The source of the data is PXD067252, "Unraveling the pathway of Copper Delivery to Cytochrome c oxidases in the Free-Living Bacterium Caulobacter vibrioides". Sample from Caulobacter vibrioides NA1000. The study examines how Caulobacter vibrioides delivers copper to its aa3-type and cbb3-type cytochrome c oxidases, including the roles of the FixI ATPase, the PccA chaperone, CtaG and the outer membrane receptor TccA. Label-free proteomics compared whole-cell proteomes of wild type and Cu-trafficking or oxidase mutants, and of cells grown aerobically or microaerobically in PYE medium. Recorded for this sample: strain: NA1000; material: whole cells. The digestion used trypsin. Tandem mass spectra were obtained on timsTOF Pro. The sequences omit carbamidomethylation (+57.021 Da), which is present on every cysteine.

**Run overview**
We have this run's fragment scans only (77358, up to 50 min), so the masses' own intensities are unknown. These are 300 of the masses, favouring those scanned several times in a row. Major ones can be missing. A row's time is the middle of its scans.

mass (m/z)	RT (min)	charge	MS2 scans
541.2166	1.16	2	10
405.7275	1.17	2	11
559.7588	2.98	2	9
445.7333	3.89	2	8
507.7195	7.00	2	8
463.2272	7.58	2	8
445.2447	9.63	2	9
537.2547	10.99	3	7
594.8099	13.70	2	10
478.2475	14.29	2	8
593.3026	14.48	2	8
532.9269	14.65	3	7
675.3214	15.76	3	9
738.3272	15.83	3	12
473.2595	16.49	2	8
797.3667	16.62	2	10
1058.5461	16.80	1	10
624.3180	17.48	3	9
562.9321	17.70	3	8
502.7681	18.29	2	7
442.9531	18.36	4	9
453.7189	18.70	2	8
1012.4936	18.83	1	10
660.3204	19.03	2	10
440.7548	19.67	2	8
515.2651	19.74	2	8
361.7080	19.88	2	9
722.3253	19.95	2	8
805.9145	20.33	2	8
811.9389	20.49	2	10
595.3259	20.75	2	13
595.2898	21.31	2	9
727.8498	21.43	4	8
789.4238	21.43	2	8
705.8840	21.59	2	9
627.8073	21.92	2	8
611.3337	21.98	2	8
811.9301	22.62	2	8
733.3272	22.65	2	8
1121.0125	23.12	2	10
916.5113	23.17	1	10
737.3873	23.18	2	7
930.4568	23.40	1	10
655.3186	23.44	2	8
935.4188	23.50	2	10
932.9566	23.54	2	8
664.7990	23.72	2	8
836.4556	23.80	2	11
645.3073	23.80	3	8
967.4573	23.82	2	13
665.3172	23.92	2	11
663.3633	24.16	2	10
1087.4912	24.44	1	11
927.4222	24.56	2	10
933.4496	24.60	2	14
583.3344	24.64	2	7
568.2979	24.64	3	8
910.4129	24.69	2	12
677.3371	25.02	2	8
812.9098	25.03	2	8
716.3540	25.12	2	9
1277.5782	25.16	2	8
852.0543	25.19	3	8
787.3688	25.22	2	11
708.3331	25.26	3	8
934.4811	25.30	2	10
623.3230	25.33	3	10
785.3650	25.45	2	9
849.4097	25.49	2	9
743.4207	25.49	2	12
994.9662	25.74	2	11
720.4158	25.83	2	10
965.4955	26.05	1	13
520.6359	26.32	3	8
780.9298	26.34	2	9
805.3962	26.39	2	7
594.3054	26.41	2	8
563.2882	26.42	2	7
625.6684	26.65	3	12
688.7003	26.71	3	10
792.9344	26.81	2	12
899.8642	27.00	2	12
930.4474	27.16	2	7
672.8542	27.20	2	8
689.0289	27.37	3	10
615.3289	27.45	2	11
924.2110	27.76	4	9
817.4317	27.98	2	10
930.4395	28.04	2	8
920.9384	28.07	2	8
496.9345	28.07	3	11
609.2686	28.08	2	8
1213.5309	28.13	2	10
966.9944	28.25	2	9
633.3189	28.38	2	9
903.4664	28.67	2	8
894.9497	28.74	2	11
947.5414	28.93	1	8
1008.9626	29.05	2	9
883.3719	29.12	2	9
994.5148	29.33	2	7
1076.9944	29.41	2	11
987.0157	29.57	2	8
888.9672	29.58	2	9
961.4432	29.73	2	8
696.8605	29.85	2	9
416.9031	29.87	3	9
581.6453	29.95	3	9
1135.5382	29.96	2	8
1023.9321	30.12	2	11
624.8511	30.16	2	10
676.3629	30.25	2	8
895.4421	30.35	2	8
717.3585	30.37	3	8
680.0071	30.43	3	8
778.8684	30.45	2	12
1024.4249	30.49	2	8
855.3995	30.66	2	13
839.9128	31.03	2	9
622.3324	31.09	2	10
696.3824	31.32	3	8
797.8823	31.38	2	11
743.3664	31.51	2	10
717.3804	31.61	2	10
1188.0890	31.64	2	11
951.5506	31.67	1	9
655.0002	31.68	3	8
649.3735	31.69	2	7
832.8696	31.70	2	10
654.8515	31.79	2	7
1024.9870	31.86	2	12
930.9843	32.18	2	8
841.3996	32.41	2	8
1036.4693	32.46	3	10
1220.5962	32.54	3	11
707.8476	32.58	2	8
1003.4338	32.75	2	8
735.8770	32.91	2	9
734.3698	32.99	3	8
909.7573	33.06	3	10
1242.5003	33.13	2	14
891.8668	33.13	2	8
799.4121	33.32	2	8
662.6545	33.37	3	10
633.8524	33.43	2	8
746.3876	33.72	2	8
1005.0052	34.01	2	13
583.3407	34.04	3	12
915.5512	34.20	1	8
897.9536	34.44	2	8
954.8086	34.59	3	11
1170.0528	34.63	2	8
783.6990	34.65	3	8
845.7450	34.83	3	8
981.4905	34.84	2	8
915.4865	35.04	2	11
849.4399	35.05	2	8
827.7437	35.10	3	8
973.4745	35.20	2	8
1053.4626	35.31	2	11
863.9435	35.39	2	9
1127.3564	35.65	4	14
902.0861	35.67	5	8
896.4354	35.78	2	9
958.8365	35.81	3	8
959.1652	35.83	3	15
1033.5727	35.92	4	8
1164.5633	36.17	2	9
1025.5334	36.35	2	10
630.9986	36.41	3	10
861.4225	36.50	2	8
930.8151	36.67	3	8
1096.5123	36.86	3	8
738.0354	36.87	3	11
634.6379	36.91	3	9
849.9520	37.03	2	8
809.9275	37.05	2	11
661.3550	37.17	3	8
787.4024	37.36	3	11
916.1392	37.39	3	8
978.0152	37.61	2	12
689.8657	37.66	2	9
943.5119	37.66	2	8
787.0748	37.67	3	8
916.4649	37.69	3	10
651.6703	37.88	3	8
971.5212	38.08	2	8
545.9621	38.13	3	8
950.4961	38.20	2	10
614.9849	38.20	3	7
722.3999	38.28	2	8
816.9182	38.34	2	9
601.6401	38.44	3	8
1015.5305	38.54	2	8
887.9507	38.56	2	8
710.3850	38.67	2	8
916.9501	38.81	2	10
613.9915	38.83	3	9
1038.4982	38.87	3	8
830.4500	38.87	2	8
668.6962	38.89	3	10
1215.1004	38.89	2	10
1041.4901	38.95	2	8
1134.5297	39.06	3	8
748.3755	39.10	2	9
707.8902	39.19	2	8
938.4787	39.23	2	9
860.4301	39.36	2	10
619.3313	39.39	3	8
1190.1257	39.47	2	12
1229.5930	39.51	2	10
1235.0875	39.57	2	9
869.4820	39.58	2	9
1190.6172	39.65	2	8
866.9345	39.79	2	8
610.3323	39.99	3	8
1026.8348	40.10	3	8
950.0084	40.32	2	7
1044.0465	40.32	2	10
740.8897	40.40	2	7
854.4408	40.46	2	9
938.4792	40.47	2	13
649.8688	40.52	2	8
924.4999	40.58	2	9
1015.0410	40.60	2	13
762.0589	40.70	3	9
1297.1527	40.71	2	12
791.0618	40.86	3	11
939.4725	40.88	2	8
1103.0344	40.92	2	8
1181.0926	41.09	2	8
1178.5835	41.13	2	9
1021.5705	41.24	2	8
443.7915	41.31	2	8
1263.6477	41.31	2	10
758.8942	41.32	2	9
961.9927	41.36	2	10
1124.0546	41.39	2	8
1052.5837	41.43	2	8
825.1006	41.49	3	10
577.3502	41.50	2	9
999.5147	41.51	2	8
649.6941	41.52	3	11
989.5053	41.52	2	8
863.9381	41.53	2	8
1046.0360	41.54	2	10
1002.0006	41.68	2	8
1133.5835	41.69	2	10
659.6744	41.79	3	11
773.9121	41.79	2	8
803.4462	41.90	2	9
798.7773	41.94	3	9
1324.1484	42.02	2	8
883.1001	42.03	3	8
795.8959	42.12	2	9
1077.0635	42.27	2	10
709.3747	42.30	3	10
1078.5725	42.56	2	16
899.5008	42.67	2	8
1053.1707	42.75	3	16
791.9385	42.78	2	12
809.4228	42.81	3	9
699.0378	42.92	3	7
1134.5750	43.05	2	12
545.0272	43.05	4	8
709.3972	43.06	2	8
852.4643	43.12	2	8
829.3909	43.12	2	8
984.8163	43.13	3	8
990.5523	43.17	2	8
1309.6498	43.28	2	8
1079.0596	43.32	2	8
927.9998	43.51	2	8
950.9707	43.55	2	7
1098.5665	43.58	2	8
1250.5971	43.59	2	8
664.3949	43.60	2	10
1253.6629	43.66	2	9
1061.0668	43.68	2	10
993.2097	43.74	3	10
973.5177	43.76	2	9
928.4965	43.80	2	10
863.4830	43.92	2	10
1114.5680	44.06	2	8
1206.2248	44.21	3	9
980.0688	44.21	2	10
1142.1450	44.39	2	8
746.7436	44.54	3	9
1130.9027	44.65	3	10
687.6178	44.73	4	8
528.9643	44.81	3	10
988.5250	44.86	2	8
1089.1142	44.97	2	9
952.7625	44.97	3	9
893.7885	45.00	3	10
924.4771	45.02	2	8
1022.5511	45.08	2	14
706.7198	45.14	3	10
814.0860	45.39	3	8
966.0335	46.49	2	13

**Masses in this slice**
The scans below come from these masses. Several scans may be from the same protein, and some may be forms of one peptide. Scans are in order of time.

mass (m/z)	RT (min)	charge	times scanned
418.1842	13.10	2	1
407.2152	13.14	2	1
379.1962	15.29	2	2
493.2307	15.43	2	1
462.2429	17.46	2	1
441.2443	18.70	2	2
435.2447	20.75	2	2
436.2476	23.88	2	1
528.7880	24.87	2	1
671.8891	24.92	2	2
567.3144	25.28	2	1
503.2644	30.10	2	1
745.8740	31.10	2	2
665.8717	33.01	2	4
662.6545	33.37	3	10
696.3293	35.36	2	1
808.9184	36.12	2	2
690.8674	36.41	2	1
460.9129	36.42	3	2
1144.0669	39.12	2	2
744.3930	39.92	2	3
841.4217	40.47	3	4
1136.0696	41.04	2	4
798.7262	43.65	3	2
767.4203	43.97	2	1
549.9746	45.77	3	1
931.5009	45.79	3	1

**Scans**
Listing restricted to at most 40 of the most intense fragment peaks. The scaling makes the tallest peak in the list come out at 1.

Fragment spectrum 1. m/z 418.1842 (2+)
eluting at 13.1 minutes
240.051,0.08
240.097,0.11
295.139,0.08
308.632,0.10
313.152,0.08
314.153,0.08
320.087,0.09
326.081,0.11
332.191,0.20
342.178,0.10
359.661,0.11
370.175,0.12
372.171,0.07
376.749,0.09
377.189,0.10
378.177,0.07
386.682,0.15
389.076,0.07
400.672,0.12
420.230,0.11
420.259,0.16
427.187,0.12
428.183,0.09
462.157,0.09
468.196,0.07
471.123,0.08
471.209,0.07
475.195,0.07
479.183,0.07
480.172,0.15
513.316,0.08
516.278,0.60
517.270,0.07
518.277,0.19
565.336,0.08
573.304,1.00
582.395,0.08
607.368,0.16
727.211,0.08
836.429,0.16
Fragment assignments:
internal PSGA: 313.152
b3: 320.087
y4: 332.191
internal PSGAG: 370.175
y6: 516.278
y7: 573.304
Candidate: DM(+15.99)GPSGAGK 90%
Protein: Large ribosomal subunit assembly factor BipA (bipA, A0A0H3C6J8)

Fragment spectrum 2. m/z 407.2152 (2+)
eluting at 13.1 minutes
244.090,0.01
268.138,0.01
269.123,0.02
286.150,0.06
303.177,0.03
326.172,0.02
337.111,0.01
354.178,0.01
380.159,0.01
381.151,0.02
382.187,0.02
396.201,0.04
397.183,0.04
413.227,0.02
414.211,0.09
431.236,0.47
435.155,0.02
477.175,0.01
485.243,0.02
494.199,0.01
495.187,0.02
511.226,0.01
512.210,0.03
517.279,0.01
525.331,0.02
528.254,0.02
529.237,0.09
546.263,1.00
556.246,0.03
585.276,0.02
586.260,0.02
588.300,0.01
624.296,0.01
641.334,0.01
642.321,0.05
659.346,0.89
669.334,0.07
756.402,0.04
Fragment assignments:
internal DQ: 244.090
y2-NH3: 286.150
y2: 303.177
internal PID: 326.172
y3-H2O: 413.227
y3-NH3: 414.211
y3: 431.236
y4-H2O: 528.254
y4-NH3: 529.237
y4: 546.263
y5-H2O: 641.334
y5-NH3: 642.321
y5: 659.346
y6: 756.402
Candidate: GPIDQQR 99%
Protein: Large ribosomal subunit assembly factor BipA (bipA, A0A0H3C6J8)

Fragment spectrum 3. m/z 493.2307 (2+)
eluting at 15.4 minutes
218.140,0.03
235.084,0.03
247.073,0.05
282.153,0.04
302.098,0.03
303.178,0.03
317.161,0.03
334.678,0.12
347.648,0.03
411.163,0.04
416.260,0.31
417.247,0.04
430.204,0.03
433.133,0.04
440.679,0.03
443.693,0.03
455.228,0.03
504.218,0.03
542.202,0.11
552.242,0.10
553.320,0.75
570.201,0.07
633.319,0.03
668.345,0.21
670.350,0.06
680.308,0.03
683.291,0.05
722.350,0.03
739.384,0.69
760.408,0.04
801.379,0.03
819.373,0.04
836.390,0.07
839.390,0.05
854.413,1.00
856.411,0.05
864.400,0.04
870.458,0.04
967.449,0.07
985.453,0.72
Fragment assignments:
b2: 247.073
internal DAD: 302.098
y2: 303.178
y5(2+): 334.678
y3: 416.260
b4: 433.133
a5: 542.202
y4: 553.320
b5: 570.201
y5: 668.345
b6: 683.291
y6-NH3: 722.350
y6: 739.384
y7-H2O: 836.390
y7: 854.413
parent: 985.453
Candidate: MDADHLQR 99%
Protein: SAM-dependent methyltransferase (CCNA_02530, A0A0H3CA07)

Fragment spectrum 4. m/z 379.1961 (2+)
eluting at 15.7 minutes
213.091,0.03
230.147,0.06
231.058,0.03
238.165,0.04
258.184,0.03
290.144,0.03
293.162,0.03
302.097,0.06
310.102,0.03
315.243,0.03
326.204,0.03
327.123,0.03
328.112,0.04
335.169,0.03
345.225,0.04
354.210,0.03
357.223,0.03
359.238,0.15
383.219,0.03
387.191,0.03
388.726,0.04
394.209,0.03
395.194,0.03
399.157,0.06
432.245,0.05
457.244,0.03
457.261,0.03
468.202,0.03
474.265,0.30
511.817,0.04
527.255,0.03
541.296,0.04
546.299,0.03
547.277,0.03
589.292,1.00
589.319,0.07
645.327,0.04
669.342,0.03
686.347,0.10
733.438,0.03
Fragment assignments:
internal DD: 231.058
internal DDA: 302.097
internal PDD: 328.112
y3: 359.238
y4: 474.265
y5: 589.292
y6: 686.347
Candidate: APDDAIR 98%
Protein: SAM-dependent methyltransferase (CCNA_02530, A0A0H3CA07)

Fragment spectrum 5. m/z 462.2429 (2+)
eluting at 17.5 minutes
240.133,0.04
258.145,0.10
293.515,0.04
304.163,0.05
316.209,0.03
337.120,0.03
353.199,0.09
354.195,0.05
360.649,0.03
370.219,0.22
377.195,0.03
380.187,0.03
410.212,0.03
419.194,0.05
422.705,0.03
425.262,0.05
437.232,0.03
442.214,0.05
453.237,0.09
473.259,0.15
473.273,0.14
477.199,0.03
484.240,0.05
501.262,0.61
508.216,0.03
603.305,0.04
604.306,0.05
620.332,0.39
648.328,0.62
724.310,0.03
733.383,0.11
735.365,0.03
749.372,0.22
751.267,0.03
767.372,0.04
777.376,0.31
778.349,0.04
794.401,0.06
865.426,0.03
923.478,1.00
Fragment assignments:
y2-H2O: 258.145
b4-NH3: 353.199
b4: 370.219
b7-H2O(2+): 380.187
parent-H2O(2+): 453.237
b5-NH3: 484.240
b5: 501.262
a6: 620.332
b6: 648.328
y7-H2O: 749.372
y7: 767.372
b7: 777.376
parent: 923.478
Candidate: RAAAMFEK 99%
Protein: Iron-sulfur cluster carrier protein (CCNA_02180, A0A0H3CBE0)

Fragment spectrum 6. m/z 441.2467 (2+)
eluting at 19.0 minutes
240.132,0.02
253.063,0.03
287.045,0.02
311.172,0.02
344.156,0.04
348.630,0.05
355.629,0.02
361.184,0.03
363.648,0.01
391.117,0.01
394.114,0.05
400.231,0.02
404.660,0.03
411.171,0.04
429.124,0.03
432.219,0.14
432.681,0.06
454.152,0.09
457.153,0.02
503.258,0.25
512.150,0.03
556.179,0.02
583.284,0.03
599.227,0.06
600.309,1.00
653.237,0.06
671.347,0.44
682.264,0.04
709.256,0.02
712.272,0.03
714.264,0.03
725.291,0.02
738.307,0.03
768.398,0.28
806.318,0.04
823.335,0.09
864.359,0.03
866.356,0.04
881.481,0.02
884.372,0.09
Fragment assignments:
internal APA: 240.132
internal APAA: 311.172
y3-NH3: 344.156
y3: 361.184
y4: 432.219
y5: 503.258
y6-NH3: 583.284
y6: 600.309
y7: 671.347
y8: 768.398
parent: 881.481
Candidate: IPAPAAADR 99%
Protein: tRNA/rRNA methyltransferase (CCNA_01691, A0A0H3C8K3)

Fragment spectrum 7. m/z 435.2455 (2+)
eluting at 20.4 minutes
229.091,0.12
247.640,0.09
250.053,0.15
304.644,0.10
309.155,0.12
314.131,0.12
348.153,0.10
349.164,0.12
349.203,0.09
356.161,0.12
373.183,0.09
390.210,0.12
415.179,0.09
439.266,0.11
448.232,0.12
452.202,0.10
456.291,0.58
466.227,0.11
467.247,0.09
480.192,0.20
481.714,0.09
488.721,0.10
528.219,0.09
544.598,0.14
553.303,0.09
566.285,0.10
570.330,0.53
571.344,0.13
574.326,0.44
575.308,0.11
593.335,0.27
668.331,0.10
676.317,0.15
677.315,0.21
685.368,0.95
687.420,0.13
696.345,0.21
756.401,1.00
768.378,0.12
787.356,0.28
Fragment assignments:
y4-NH3: 439.266
y4: 456.291
y5-NH3: 553.303
y5: 570.330
y6-NH3: 668.331
y6: 685.368
y7: 756.401
Candidate: IADNPALR 99%
Protein: Deoxyribodipyrimidine photo-lyase (CCNA_01495, A0A0H3C7H5)

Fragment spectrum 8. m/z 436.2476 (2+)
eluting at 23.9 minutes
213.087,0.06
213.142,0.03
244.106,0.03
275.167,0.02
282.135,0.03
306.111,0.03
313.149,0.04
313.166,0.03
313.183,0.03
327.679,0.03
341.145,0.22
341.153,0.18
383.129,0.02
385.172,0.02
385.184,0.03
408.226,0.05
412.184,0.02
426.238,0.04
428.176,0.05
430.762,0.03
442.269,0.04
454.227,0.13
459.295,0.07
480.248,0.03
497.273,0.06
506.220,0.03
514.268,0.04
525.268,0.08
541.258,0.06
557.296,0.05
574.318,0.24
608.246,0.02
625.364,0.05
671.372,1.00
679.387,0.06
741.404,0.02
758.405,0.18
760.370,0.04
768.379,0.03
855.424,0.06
Fragment assignments:
internal PD: 213.087
y6-NH3(2+): 327.679
internal PDQ: 341.145
internal SPDQ: 428.176
y4-NH3: 442.269
internal PDQL: 454.227
y4: 459.295
internal PDQLA: 525.268
b5: 541.258
y5-NH3: 557.296
y5: 574.318
y6: 671.372
y7: 758.405
Candidate: LSPDQLAK 99%
Protein: tRNA/rRNA methyltransferase (CCNA_01691, A0A0H3C8K3)

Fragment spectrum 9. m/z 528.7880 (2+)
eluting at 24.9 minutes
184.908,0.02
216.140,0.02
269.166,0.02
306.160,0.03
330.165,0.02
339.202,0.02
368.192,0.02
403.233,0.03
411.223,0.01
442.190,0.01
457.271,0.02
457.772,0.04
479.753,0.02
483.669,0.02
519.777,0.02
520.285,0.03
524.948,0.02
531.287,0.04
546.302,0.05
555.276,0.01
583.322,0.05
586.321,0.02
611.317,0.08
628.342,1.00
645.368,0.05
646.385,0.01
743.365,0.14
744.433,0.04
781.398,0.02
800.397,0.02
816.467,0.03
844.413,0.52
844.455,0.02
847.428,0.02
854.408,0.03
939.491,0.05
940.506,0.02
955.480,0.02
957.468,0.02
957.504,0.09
Fragment assignments:
y5-NH3(2+): 306.160
internal LTD: 330.165
internal PQI: 339.202
y3: 403.233
b4-H2O: 411.223
internal TDPQ: 442.190
parent-H2O(2+): 519.777
parent-NH3(2+): 520.285
y4: 531.287
y5-NH3: 611.317
y5: 628.342
y6: 743.365
y7: 844.413
y8-H2O: 939.491
y8: 957.504
Candidate: VLTDPQIDR 99%
Protein: SAM-dependent methyltransferase (CCNA_02530, A0A0H3CA07)

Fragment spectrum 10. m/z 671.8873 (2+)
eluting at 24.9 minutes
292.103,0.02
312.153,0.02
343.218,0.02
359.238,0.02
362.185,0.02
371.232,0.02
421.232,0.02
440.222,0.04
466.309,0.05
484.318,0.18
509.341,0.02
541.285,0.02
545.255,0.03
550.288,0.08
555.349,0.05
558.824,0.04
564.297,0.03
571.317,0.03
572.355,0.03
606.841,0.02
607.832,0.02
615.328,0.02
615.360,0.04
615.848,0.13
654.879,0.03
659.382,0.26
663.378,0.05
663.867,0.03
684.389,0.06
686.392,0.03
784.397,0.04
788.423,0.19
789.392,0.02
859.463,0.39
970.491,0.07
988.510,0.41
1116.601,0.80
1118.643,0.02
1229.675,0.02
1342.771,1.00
Fragment assignments:
y3: 359.238
y8-H2O(2+): 421.232
b4-H2O: 466.309
b4: 484.318
y10-NH3(2+): 550.288
b5: 555.349
y5: 572.355
y11-NH3(2+): 606.841
y6: 659.382
parent-NH3(2+): 663.378
b6: 684.389
y7: 788.423
y8: 859.463
y9-H2O: 970.491
y9: 988.510
y10: 1116.601
y11: 1229.675
parent: 1342.771
Candidate: LLKEAESNVAIR 99%
Protein: Large ribosomal subunit assembly factor BipA (bipA, A0A0H3C6J8)

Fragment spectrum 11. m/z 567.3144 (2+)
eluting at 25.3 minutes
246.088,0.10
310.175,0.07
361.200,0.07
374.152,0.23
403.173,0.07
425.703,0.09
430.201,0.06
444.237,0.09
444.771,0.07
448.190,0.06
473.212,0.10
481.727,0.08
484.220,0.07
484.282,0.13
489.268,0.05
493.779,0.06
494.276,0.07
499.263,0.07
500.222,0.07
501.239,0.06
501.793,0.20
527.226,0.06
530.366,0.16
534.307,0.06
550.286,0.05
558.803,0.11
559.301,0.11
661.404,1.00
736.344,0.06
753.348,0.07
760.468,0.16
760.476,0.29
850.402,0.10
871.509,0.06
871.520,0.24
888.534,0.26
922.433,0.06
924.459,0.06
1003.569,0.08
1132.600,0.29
Fragment assignments:
b2: 246.088
b3: 374.152
y8(2+): 444.771
b4: 473.212
y9(2+): 501.793
y5: 530.366
parent-NH3(2+): 558.803
parent-NH3(2+) iso1: 559.301
y6: 661.404
y7: 760.476
y8-NH3: 871.509
y8: 888.534
Candidate: MNQVMAALKK 99%
Protein: SIMPL family protein (CCNA_02378, A0A0H3CAI1)

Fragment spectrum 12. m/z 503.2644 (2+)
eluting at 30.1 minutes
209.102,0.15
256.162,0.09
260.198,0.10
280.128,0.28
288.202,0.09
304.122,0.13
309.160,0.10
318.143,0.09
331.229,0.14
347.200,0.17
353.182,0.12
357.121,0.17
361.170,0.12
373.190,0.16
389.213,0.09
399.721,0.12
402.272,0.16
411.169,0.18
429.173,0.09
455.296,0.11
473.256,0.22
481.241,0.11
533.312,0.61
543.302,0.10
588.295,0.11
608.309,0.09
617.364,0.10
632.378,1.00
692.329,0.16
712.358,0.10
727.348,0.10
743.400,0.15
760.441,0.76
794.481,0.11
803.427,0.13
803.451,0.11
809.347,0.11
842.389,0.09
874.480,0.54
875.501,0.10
Relative to scan 11, the neutral mass is about 128.10 Da lighter. Moved by the same mass: scan 11's y5 to 402.272 (y4 here), y6 to 533.312 (y5 here), y7 to 632.378 (y6 here), y8 to 760.441 (y7 here).
Fragment assignments:
y2: 260.198
y3: 331.229
b3-NH3: 357.121
internal VMAA: 373.190
y4: 402.272
y5: 533.312
y6: 632.378
y7-NH3: 743.400
y7: 760.441
b8-NH3: 842.389
y8: 874.480
Candidate: MNQVMAALK 99%
Protein: SIMPL family protein (CCNA_02378, A0A0H3CAI1)

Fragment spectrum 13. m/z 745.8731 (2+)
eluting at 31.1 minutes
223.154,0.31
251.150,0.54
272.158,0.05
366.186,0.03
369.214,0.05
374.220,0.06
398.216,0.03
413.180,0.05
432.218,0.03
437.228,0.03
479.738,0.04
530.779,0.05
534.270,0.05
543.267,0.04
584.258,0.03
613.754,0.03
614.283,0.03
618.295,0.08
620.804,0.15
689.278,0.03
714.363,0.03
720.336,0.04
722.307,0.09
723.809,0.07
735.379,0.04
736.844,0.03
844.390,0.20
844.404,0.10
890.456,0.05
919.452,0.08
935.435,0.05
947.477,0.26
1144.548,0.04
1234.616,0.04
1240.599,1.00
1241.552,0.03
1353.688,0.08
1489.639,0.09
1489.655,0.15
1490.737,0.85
Fragment assignments:
a2: 223.154
b2: 251.150
internal PEW: 413.180
y3: 432.218
b8(2+): 437.228
b5: 534.270
y4: 618.295
y10(2+): 620.804
y6: 844.390
y10: 1240.599
y11: 1353.688
parent: 1490.737
Candidate: HIPGEIPEWEQR 99%
Protein: Putative NAD(P)H nitroreductase (CCNA_02736, A0A0H3CCZ5)

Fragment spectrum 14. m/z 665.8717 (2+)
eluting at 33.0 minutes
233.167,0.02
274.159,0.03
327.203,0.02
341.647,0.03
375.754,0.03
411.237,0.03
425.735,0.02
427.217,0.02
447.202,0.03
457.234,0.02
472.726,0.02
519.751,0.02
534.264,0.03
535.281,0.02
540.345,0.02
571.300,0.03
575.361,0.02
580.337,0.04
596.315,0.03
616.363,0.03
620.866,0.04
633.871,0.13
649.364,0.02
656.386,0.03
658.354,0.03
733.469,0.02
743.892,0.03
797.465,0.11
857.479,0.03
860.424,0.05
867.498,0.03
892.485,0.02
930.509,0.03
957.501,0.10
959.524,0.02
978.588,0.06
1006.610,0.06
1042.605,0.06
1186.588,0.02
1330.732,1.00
Fragment assignments:
y4: 534.264
b5: 571.300
parent-CH4SO(2+): 633.871
b7-CH4SO: 733.469
b7: 797.465
y7: 857.479
b8: 957.501
parent: 1330.732
Candidate: M(+15.99)GLRPILCINK 90%
Protein: Large ribosomal subunit assembly factor BipA (bipA, A0A0H3C6J8)

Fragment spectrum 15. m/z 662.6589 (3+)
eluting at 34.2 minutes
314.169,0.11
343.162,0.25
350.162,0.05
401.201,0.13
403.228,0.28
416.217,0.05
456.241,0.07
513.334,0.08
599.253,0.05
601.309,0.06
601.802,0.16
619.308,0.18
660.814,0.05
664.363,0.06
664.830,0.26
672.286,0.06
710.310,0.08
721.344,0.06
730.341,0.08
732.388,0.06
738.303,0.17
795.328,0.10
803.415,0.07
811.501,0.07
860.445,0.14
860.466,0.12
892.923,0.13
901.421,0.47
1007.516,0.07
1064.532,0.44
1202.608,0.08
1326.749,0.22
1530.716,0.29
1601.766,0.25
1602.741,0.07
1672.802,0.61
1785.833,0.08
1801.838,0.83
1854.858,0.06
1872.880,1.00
Fragment assignments:
b3: 314.169
internal AEAA: 343.162
internal ALTD: 401.201
y3: 403.228
b5: 456.241
y11(2+): 601.309
y5: 619.308
y13-H2O(2+): 721.344
y13(2+): 730.341
y6: 732.388
y7: 803.415
y8: 860.445
y17-NH3(2+): 892.923
y17(2+): 901.421
y9: 1007.516
y10: 1064.532
y14: 1530.716
y15: 1601.766
y16: 1672.802
y17: 1801.838
y18-H2O: 1854.858
y18: 1872.880
Candidate: IAEAAAEEHGFGALTDVER 99%
Protein: tRNA/rRNA methyltransferase (CCNA_01691, A0A0H3C8K3)

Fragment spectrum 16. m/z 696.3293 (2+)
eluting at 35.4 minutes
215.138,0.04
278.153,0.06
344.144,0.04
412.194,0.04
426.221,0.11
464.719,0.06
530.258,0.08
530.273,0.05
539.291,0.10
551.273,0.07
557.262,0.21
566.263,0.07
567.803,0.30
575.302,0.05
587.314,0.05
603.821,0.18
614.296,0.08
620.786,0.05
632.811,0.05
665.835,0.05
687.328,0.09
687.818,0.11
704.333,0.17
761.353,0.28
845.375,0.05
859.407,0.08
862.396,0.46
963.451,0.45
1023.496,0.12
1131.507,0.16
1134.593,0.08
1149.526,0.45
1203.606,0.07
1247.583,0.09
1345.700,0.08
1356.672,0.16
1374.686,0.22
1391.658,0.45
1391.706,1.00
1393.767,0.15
Fragment assignments:
a2: 215.138
y3: 426.221
b4: 530.258
y4: 557.262
y9-H2O(2+): 566.263
parent-H2O(2+): 687.328
parent-NH3(2+): 687.818
y5: 704.333
y6: 761.353
y7-NH3: 845.375
y7: 862.396
y8: 963.451
y9-H2O: 1131.507
y9: 1149.526
parent: 1391.658
Candidate: ELWTTGFMHNR 99%
Protein: Deoxyribodipyrimidine photo-lyase (CCNA_01495, A0A0H3C7H5)

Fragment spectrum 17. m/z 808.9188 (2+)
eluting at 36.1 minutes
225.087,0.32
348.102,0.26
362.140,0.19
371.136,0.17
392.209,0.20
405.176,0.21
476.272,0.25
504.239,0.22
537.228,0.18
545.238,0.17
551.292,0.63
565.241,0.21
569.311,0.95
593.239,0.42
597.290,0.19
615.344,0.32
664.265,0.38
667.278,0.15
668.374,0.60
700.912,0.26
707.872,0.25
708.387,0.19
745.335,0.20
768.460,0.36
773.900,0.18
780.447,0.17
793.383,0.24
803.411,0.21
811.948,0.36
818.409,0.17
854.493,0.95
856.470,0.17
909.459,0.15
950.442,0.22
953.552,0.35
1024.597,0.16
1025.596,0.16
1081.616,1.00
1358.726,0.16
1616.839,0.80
Fragment assignments:
b4-H2O: 371.136
internal EFGA: 405.176
a6: 565.241
y5: 569.311
b6: 593.239
b7: 664.265
y6: 668.374
y14(2+): 707.872
b8-H2O: 745.335
y8: 854.493
y9: 953.552
y10: 1024.597
y10 iso1: 1025.596
y11: 1081.616
Candidate: AMGEFGAVSVVSGHIR 90%
Protein: Sulfate transport system permease protein CysW (CCNA_01669, A0A0H3C755)

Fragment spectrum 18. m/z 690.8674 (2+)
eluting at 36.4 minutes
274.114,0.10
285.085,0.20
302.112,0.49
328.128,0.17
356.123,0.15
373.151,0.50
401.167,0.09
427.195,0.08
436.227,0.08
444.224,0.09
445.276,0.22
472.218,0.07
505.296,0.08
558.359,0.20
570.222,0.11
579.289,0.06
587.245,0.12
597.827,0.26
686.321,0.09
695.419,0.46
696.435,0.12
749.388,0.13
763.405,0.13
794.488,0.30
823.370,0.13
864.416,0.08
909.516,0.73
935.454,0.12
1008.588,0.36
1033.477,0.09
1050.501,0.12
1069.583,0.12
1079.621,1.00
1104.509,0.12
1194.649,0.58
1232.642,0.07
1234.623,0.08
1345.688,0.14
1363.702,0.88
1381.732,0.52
Fragment assignments:
b2: 302.112
b3: 373.151
internal DAVD: 401.167
internal HLNA: 436.227
a4: 444.224
y4: 445.276
b4: 472.218
y5: 558.359
b5: 587.245
y11(2+): 597.827
y6: 695.419
y7: 794.488
b7: 823.370
y8: 909.516
y9: 1008.588
b9-NH3: 1033.477
b9: 1050.501
y10: 1079.621
b10-NH3: 1104.509
y11: 1194.649
b11: 1234.623
Candidate: WDAVDVHLNALK 99%
Protein: CheE protein (cheE, A0A0H3C6W4)

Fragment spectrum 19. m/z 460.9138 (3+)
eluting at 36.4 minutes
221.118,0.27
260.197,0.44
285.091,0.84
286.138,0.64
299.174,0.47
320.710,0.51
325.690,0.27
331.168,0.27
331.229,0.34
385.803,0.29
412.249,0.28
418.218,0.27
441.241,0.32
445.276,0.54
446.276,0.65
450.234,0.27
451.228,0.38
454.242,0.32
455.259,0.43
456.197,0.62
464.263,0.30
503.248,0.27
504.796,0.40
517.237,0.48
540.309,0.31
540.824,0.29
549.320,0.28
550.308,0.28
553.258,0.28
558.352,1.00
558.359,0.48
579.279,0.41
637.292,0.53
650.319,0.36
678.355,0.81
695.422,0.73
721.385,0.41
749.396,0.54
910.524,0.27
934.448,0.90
Same neutral mass as scan 18, at another charge and at about the same time. Recurring here: that scan's y4, y5 and y6.
Fragment assignments:
y2: 260.197
internal DAV: 286.138
y3: 331.229
y4: 445.276
internal VDVH: 451.228
y8(2+): 455.259
internal VHLN: 464.263
y9(2+): 504.796
b9-NH3(2+): 517.237
y10(2+): 540.309
y5: 558.359
y6: 695.422
Candidate: WDAVDVHLNALK 99%
Protein: CheE protein (cheE, A0A0H3C6W4)

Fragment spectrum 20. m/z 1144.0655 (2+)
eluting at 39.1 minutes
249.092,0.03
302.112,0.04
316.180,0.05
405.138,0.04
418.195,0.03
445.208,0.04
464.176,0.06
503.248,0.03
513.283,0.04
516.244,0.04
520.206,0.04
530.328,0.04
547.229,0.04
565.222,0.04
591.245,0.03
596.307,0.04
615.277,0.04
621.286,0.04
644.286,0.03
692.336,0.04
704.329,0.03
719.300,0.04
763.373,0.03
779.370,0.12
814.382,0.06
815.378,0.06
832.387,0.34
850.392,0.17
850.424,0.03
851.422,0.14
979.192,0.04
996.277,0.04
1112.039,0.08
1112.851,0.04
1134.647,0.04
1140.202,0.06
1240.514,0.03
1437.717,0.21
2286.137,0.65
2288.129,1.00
Fragment assignments:
b5: 464.176
y4: 530.328
b6: 565.222
b9-H2O: 832.387
b9: 850.392
y13: 1437.717
Candidate: SASAM(+15.99)TLTAPGPNDEQLGEILR 60%
Protein: Putative NAD(P)H nitroreductase (CCNA_02736, A0A0H3CCZ5), if the peptide is right

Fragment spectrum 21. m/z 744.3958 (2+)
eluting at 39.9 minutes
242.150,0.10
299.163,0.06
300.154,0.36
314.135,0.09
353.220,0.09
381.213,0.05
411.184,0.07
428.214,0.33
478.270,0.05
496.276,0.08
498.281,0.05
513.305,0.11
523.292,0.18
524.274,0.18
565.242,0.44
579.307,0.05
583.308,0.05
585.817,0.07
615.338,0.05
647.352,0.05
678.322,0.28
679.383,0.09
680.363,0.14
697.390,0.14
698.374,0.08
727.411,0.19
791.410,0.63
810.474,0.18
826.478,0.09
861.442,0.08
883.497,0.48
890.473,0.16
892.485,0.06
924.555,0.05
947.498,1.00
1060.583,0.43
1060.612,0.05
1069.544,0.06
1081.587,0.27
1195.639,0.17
Fragment assignments:
internal LQ: 242.150
b3: 300.154
b4-NH3: 411.184
b4: 428.214
b5-H2O: 523.292
b5-NH3: 524.274
y4: 565.242
y10-H2O(2+): 585.817
y5: 678.322
b7-H2O: 679.383
b7-NH3: 680.363
b7: 697.390
y6-CH4SO: 727.411
y6: 791.410
b8: 810.474
y7-CH4SO: 826.478
y8-CH4SO: 883.497
y7: 890.473
y8: 947.498
y9: 1060.583
Candidate: GELQLGVLIENM(+15.99)R 99%
Protein: Large ribosomal subunit assembly factor BipA (bipA, A0A0H3C6J8)

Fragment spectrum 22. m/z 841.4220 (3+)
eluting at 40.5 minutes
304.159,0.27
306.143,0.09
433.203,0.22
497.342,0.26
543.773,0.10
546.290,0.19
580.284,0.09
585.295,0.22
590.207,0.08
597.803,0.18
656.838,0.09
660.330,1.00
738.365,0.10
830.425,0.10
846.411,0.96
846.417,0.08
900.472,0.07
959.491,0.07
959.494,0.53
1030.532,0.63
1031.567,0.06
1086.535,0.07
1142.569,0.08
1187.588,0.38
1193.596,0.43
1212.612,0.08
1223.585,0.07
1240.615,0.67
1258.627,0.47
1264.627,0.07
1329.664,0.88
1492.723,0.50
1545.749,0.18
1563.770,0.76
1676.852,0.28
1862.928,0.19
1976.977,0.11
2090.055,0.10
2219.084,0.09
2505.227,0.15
Fragment assignments:
y2: 304.159
internal AAY: 306.143
y3: 433.203
b5: 497.342
b11(2+): 543.773
y4: 546.290
b12-H2O(2+): 585.295
y5: 660.330
b15-NH3(2+): 738.365
b17-NH3(2+): 830.425
y6: 846.411
b9: 900.472
y7: 959.494
y8: 1030.532
b11: 1086.535
b12: 1187.588
y9: 1193.596
b13-H2O: 1240.615
b13: 1258.627
y10: 1264.627
b14: 1329.664
b15: 1492.723
b16-H2O: 1545.749
b16: 1563.770
b17: 1676.852
b18: 1862.928
b19: 1976.977
b20: 2090.055
b21: 2219.084
Candidate: KGVLVSNSDGETAAYALWNLEER 99%
Protein: Large ribosomal subunit assembly factor BipA (bipA, A0A0H3C6J8)

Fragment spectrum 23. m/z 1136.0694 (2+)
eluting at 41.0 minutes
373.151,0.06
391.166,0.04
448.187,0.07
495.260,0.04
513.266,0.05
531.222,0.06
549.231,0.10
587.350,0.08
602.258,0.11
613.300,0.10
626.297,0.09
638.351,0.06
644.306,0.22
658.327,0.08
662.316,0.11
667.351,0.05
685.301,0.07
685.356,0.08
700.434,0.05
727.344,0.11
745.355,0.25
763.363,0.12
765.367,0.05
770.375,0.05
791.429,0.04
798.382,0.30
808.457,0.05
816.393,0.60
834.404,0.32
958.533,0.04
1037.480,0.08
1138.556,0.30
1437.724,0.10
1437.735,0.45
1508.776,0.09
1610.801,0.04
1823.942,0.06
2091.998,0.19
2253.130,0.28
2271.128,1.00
Fragment assignments:
internal SAMT: 391.166
b5: 448.187
b6-H2O: 531.222
b6: 549.231
y5: 587.350
b7-H2O: 644.306
b7: 662.316
y6: 700.434
b8-H2O: 745.355
b8: 763.363
b9-H2O: 816.393
b9: 834.404
y13: 1437.735
y14: 1508.776
y17: 1823.942
parent: 2271.128
Candidate: SASAMTLTAPGPNDEQLGEILR 90%
Protein: Putative NAD(P)H nitroreductase (CCNA_02736, A0A0H3CCZ5)

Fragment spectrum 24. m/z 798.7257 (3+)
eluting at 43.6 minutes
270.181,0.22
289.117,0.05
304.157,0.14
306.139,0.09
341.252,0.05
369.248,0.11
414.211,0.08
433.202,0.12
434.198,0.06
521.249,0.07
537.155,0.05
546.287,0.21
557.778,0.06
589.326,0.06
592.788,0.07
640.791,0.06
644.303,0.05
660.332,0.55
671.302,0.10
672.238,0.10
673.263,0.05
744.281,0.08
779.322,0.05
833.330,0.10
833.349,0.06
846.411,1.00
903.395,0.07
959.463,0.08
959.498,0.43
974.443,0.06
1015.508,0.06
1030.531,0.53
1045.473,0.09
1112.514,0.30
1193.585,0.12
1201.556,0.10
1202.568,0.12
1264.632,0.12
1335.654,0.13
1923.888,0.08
Compared with scan 22, this peptide measures about 128.09 Da lighter. Shared peaks include scan 22's y3, y4, y5, y6, y7, y8, y9 and y10. Moved by the same mass: scan 22's b5 to 369.248 (b4 here), b14 to 1201.556 (b13 here).
Fragment assignments:
b3: 270.181
y2: 304.157
a4: 341.252
b4: 369.248
internal LWN: 414.211
y3: 433.202
y4: 546.287
y5: 660.332
y6: 846.411
y7: 959.498
y8: 1030.531
b12-H2O: 1112.514
y9: 1193.585
b13: 1201.556
b13 iso1: 1202.568
y10: 1264.632
y11: 1335.654
Candidate: GVLVSNSDGETAAYALWNLEER 99%
Protein: Large ribosomal subunit assembly factor BipA (bipA, A0A0H3C6J8)

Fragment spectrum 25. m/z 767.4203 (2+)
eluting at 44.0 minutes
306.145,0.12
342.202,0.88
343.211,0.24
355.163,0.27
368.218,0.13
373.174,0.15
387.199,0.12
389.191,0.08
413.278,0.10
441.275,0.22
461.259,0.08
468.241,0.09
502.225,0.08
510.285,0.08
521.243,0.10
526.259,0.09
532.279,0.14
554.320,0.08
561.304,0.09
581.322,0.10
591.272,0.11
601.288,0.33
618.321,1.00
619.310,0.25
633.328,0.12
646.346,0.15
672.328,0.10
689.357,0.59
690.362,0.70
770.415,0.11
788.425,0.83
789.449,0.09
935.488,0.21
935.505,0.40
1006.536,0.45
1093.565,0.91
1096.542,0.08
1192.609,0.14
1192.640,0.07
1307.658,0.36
Fragment assignments:
internal SAF: 306.145
b3: 342.202
internal DVSA: 373.174
a4: 413.278
b4: 441.275
y5: 561.304
y6-NH3: 601.288
y6: 618.321
y7-NH3: 672.328
y7: 689.357
y8-H2O: 770.415
y8: 788.425
y9: 935.488
y10: 1006.536
y11: 1093.565
y12: 1192.640
y13: 1307.658
Candidate: IIDVSAFVAGTGLDR 99%
Protein: CheE protein (cheE, A0A0H3C6W4)

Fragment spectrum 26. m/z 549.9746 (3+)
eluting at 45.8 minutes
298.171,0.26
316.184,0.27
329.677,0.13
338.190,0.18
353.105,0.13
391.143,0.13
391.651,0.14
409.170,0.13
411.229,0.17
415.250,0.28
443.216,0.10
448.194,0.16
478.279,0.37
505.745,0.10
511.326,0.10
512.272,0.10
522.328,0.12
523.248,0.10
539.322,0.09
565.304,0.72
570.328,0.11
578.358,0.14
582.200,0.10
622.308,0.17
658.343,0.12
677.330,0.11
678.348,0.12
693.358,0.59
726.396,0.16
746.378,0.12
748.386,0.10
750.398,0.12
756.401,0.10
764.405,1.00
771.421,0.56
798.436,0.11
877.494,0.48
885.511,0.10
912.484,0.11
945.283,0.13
Fragment assignments:
b3-H2O: 298.171
b3: 316.184
b4: 415.250
y4: 478.279
b5-H2O: 512.272
y5: 565.304
b6: 658.343
y6: 693.358
y7-H2O: 746.378
y7: 764.405
b7: 771.421
y8: 877.494
Candidate: TTLVDQLLAQSGVFR 99%
Protein: Large ribosomal subunit assembly factor BipA (bipA, A0A0H3C6J8)

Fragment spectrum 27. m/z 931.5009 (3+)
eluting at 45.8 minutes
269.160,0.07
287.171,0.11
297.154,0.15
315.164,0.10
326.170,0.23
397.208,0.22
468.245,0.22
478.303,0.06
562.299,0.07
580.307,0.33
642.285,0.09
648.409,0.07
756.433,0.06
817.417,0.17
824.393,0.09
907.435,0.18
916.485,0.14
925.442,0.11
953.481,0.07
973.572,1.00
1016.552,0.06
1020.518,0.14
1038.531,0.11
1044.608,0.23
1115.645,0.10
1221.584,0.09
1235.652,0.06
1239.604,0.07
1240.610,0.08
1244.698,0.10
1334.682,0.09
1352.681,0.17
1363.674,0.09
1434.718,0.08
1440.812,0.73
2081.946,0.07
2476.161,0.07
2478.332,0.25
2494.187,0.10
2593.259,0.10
Fragment assignments:
a4: 287.171
b4-H2O: 297.154
b4: 315.164
internal PVE: 326.170
internal PVEA: 397.208
internal PVEAA: 468.245
y4: 478.303
b7-H2O: 562.299
b7: 580.307
y6: 648.409
b10: 953.481
y9: 973.572
y10: 1044.608
y11: 1115.645
b13-H2O: 1221.584
b13: 1239.604
b13 iso1: 1240.610
y12: 1244.698
b14-H2O: 1334.682
b14: 1352.681
y14: 1440.812
y24: 2478.332
Candidate: AGSVPPAPEFGQTLPVEAAPEVVAFLAK 90%
Protein: Putative NAD(P)H nitroreductase (CCNA_02736, A0A0H3CCZ5)

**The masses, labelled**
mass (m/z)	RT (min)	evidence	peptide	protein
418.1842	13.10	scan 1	DM(+15.99)GPSGAGK	bipA
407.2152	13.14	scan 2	GPIDQQR	bipA
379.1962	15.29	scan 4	APDDAIR	SAM-dependent methyltransferase (A0A0H3CA07)
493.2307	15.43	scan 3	MDADHLQR	SAM-dependent methyltransferase (A0A0H3CA07)
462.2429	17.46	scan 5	RAAAMFEK	Iron-sulfur cluster carrier protein (A0A0H3CBE0)
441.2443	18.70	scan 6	IPAPAAADR	tRNA/rRNA methyltransferase (A0A0H3C8K3)
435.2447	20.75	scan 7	IADNPALR	Deoxyribodipyrimidine photo-lyase (A0A0H3C7H5)
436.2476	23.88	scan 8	LSPDQLAK	tRNA/rRNA methyltransferase (A0A0H3C8K3)
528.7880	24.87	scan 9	VLTDPQIDR	SAM-dependent methyltransferase (A0A0H3CA07)
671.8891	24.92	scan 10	LLKEAESNVAIR	bipA
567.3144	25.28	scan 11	MNQVMAALKK	SIMPL family protein (A0A0H3CAI1)
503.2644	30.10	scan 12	MNQVMAALK	SIMPL family protein (A0A0H3CAI1)
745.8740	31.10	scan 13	HIPGEIPEWEQR	Putative NAD(P)H nitroreductase (A0A0H3CCZ5)
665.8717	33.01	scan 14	M(+15.99)GLRPILCINK	bipA
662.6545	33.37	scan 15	IAEAAAEEHGFGALTDVER	tRNA/rRNA methyltransferase (A0A0H3C8K3)
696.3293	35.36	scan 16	ELWTTGFMHNR	Deoxyribodipyrimidine photo-lyase (A0A0H3C7H5)
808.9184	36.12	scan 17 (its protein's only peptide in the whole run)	AMGEFGAVSVVSGHIR	Sulfate transport system permease protein CysW (A0A0H3C755) (rests on one peptide)
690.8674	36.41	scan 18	WDAVDVHLNALK	cheE
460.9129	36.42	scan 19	WDAVDVHLNALK	cheE
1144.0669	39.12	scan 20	SASAM(+15.99)TLTAPGPNDEQLGEILR (uncertain)	Putative NAD(P)H nitroreductase (A0A0H3CCZ5), if the peptide is right
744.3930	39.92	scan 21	GELQLGVLIENM(+15.99)R	bipA
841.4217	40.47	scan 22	KGVLVSNSDGETAAYALWNLEER	bipA
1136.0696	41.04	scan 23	SASAMTLTAPGPNDEQLGEILR	Putative NAD(P)H nitroreductase (A0A0H3CCZ5)
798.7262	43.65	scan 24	GVLVSNSDGETAAYALWNLEER	bipA
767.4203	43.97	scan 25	IIDVSAFVAGTGLDR	cheE
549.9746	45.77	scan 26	TTLVDQLLAQSGVFR	bipA
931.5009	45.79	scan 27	AGSVPPAPEFGQTLPVEAAPEVVAFLAK	Putative NAD(P)H nitroreductase (A0A0H3CCZ5)

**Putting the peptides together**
- Scans 1, 2, 10, 14, 21, 22, 24 and 26: 8 peptides of Large ribosomal subunit assembly factor BipA (bipA, A0A0H3C6J8). These scans cover residues 17-31, 121-131, 341-352, 368-380, 435-443 and 484-513 of its 610 residues.
- Scans 3, 4 and 9: 3 peptides of SAM-dependent methyltransferase (CCNA_02530, A0A0H3CA07). These scans cover residues 1-8, 177-183 and 189-197 of its 401 residues.
- Scans 6, 8 and 15: 3 peptides of tRNA/rRNA methyltransferase (CCNA_01691, A0A0H3C8K3). These scans cover residues 88-106, 190-198 and 327-334 of its 425 residues.
- Scans 7 and 16: 2 peptides of Deoxyribodipyrimidine photo-lyase (CCNA_01495, A0A0H3C7H5). These scans cover residues 27-34 and 346-356 of its 483 residues.
- Scans 11 and 12: 2 peptides of SIMPL family protein (CCNA_02378, A0A0H3CAI1). These scans cover residues 82-91 of its 248 residues.
- Scans 13, 23 and 27: 3 peptides of Putative NAD(P)H nitroreductase (CCNA_02736, A0A0H3CCZ5). These scans cover residues 2-29, 32-53 and 117-128 of its 204 residues. Scan 20 may belong here too.
- Scans 18, 19 and 25: 2 peptides of CheE protein (cheE, A0A0H3C6W4). These scans cover residues 79-93 and 113-124 of its 156 residues.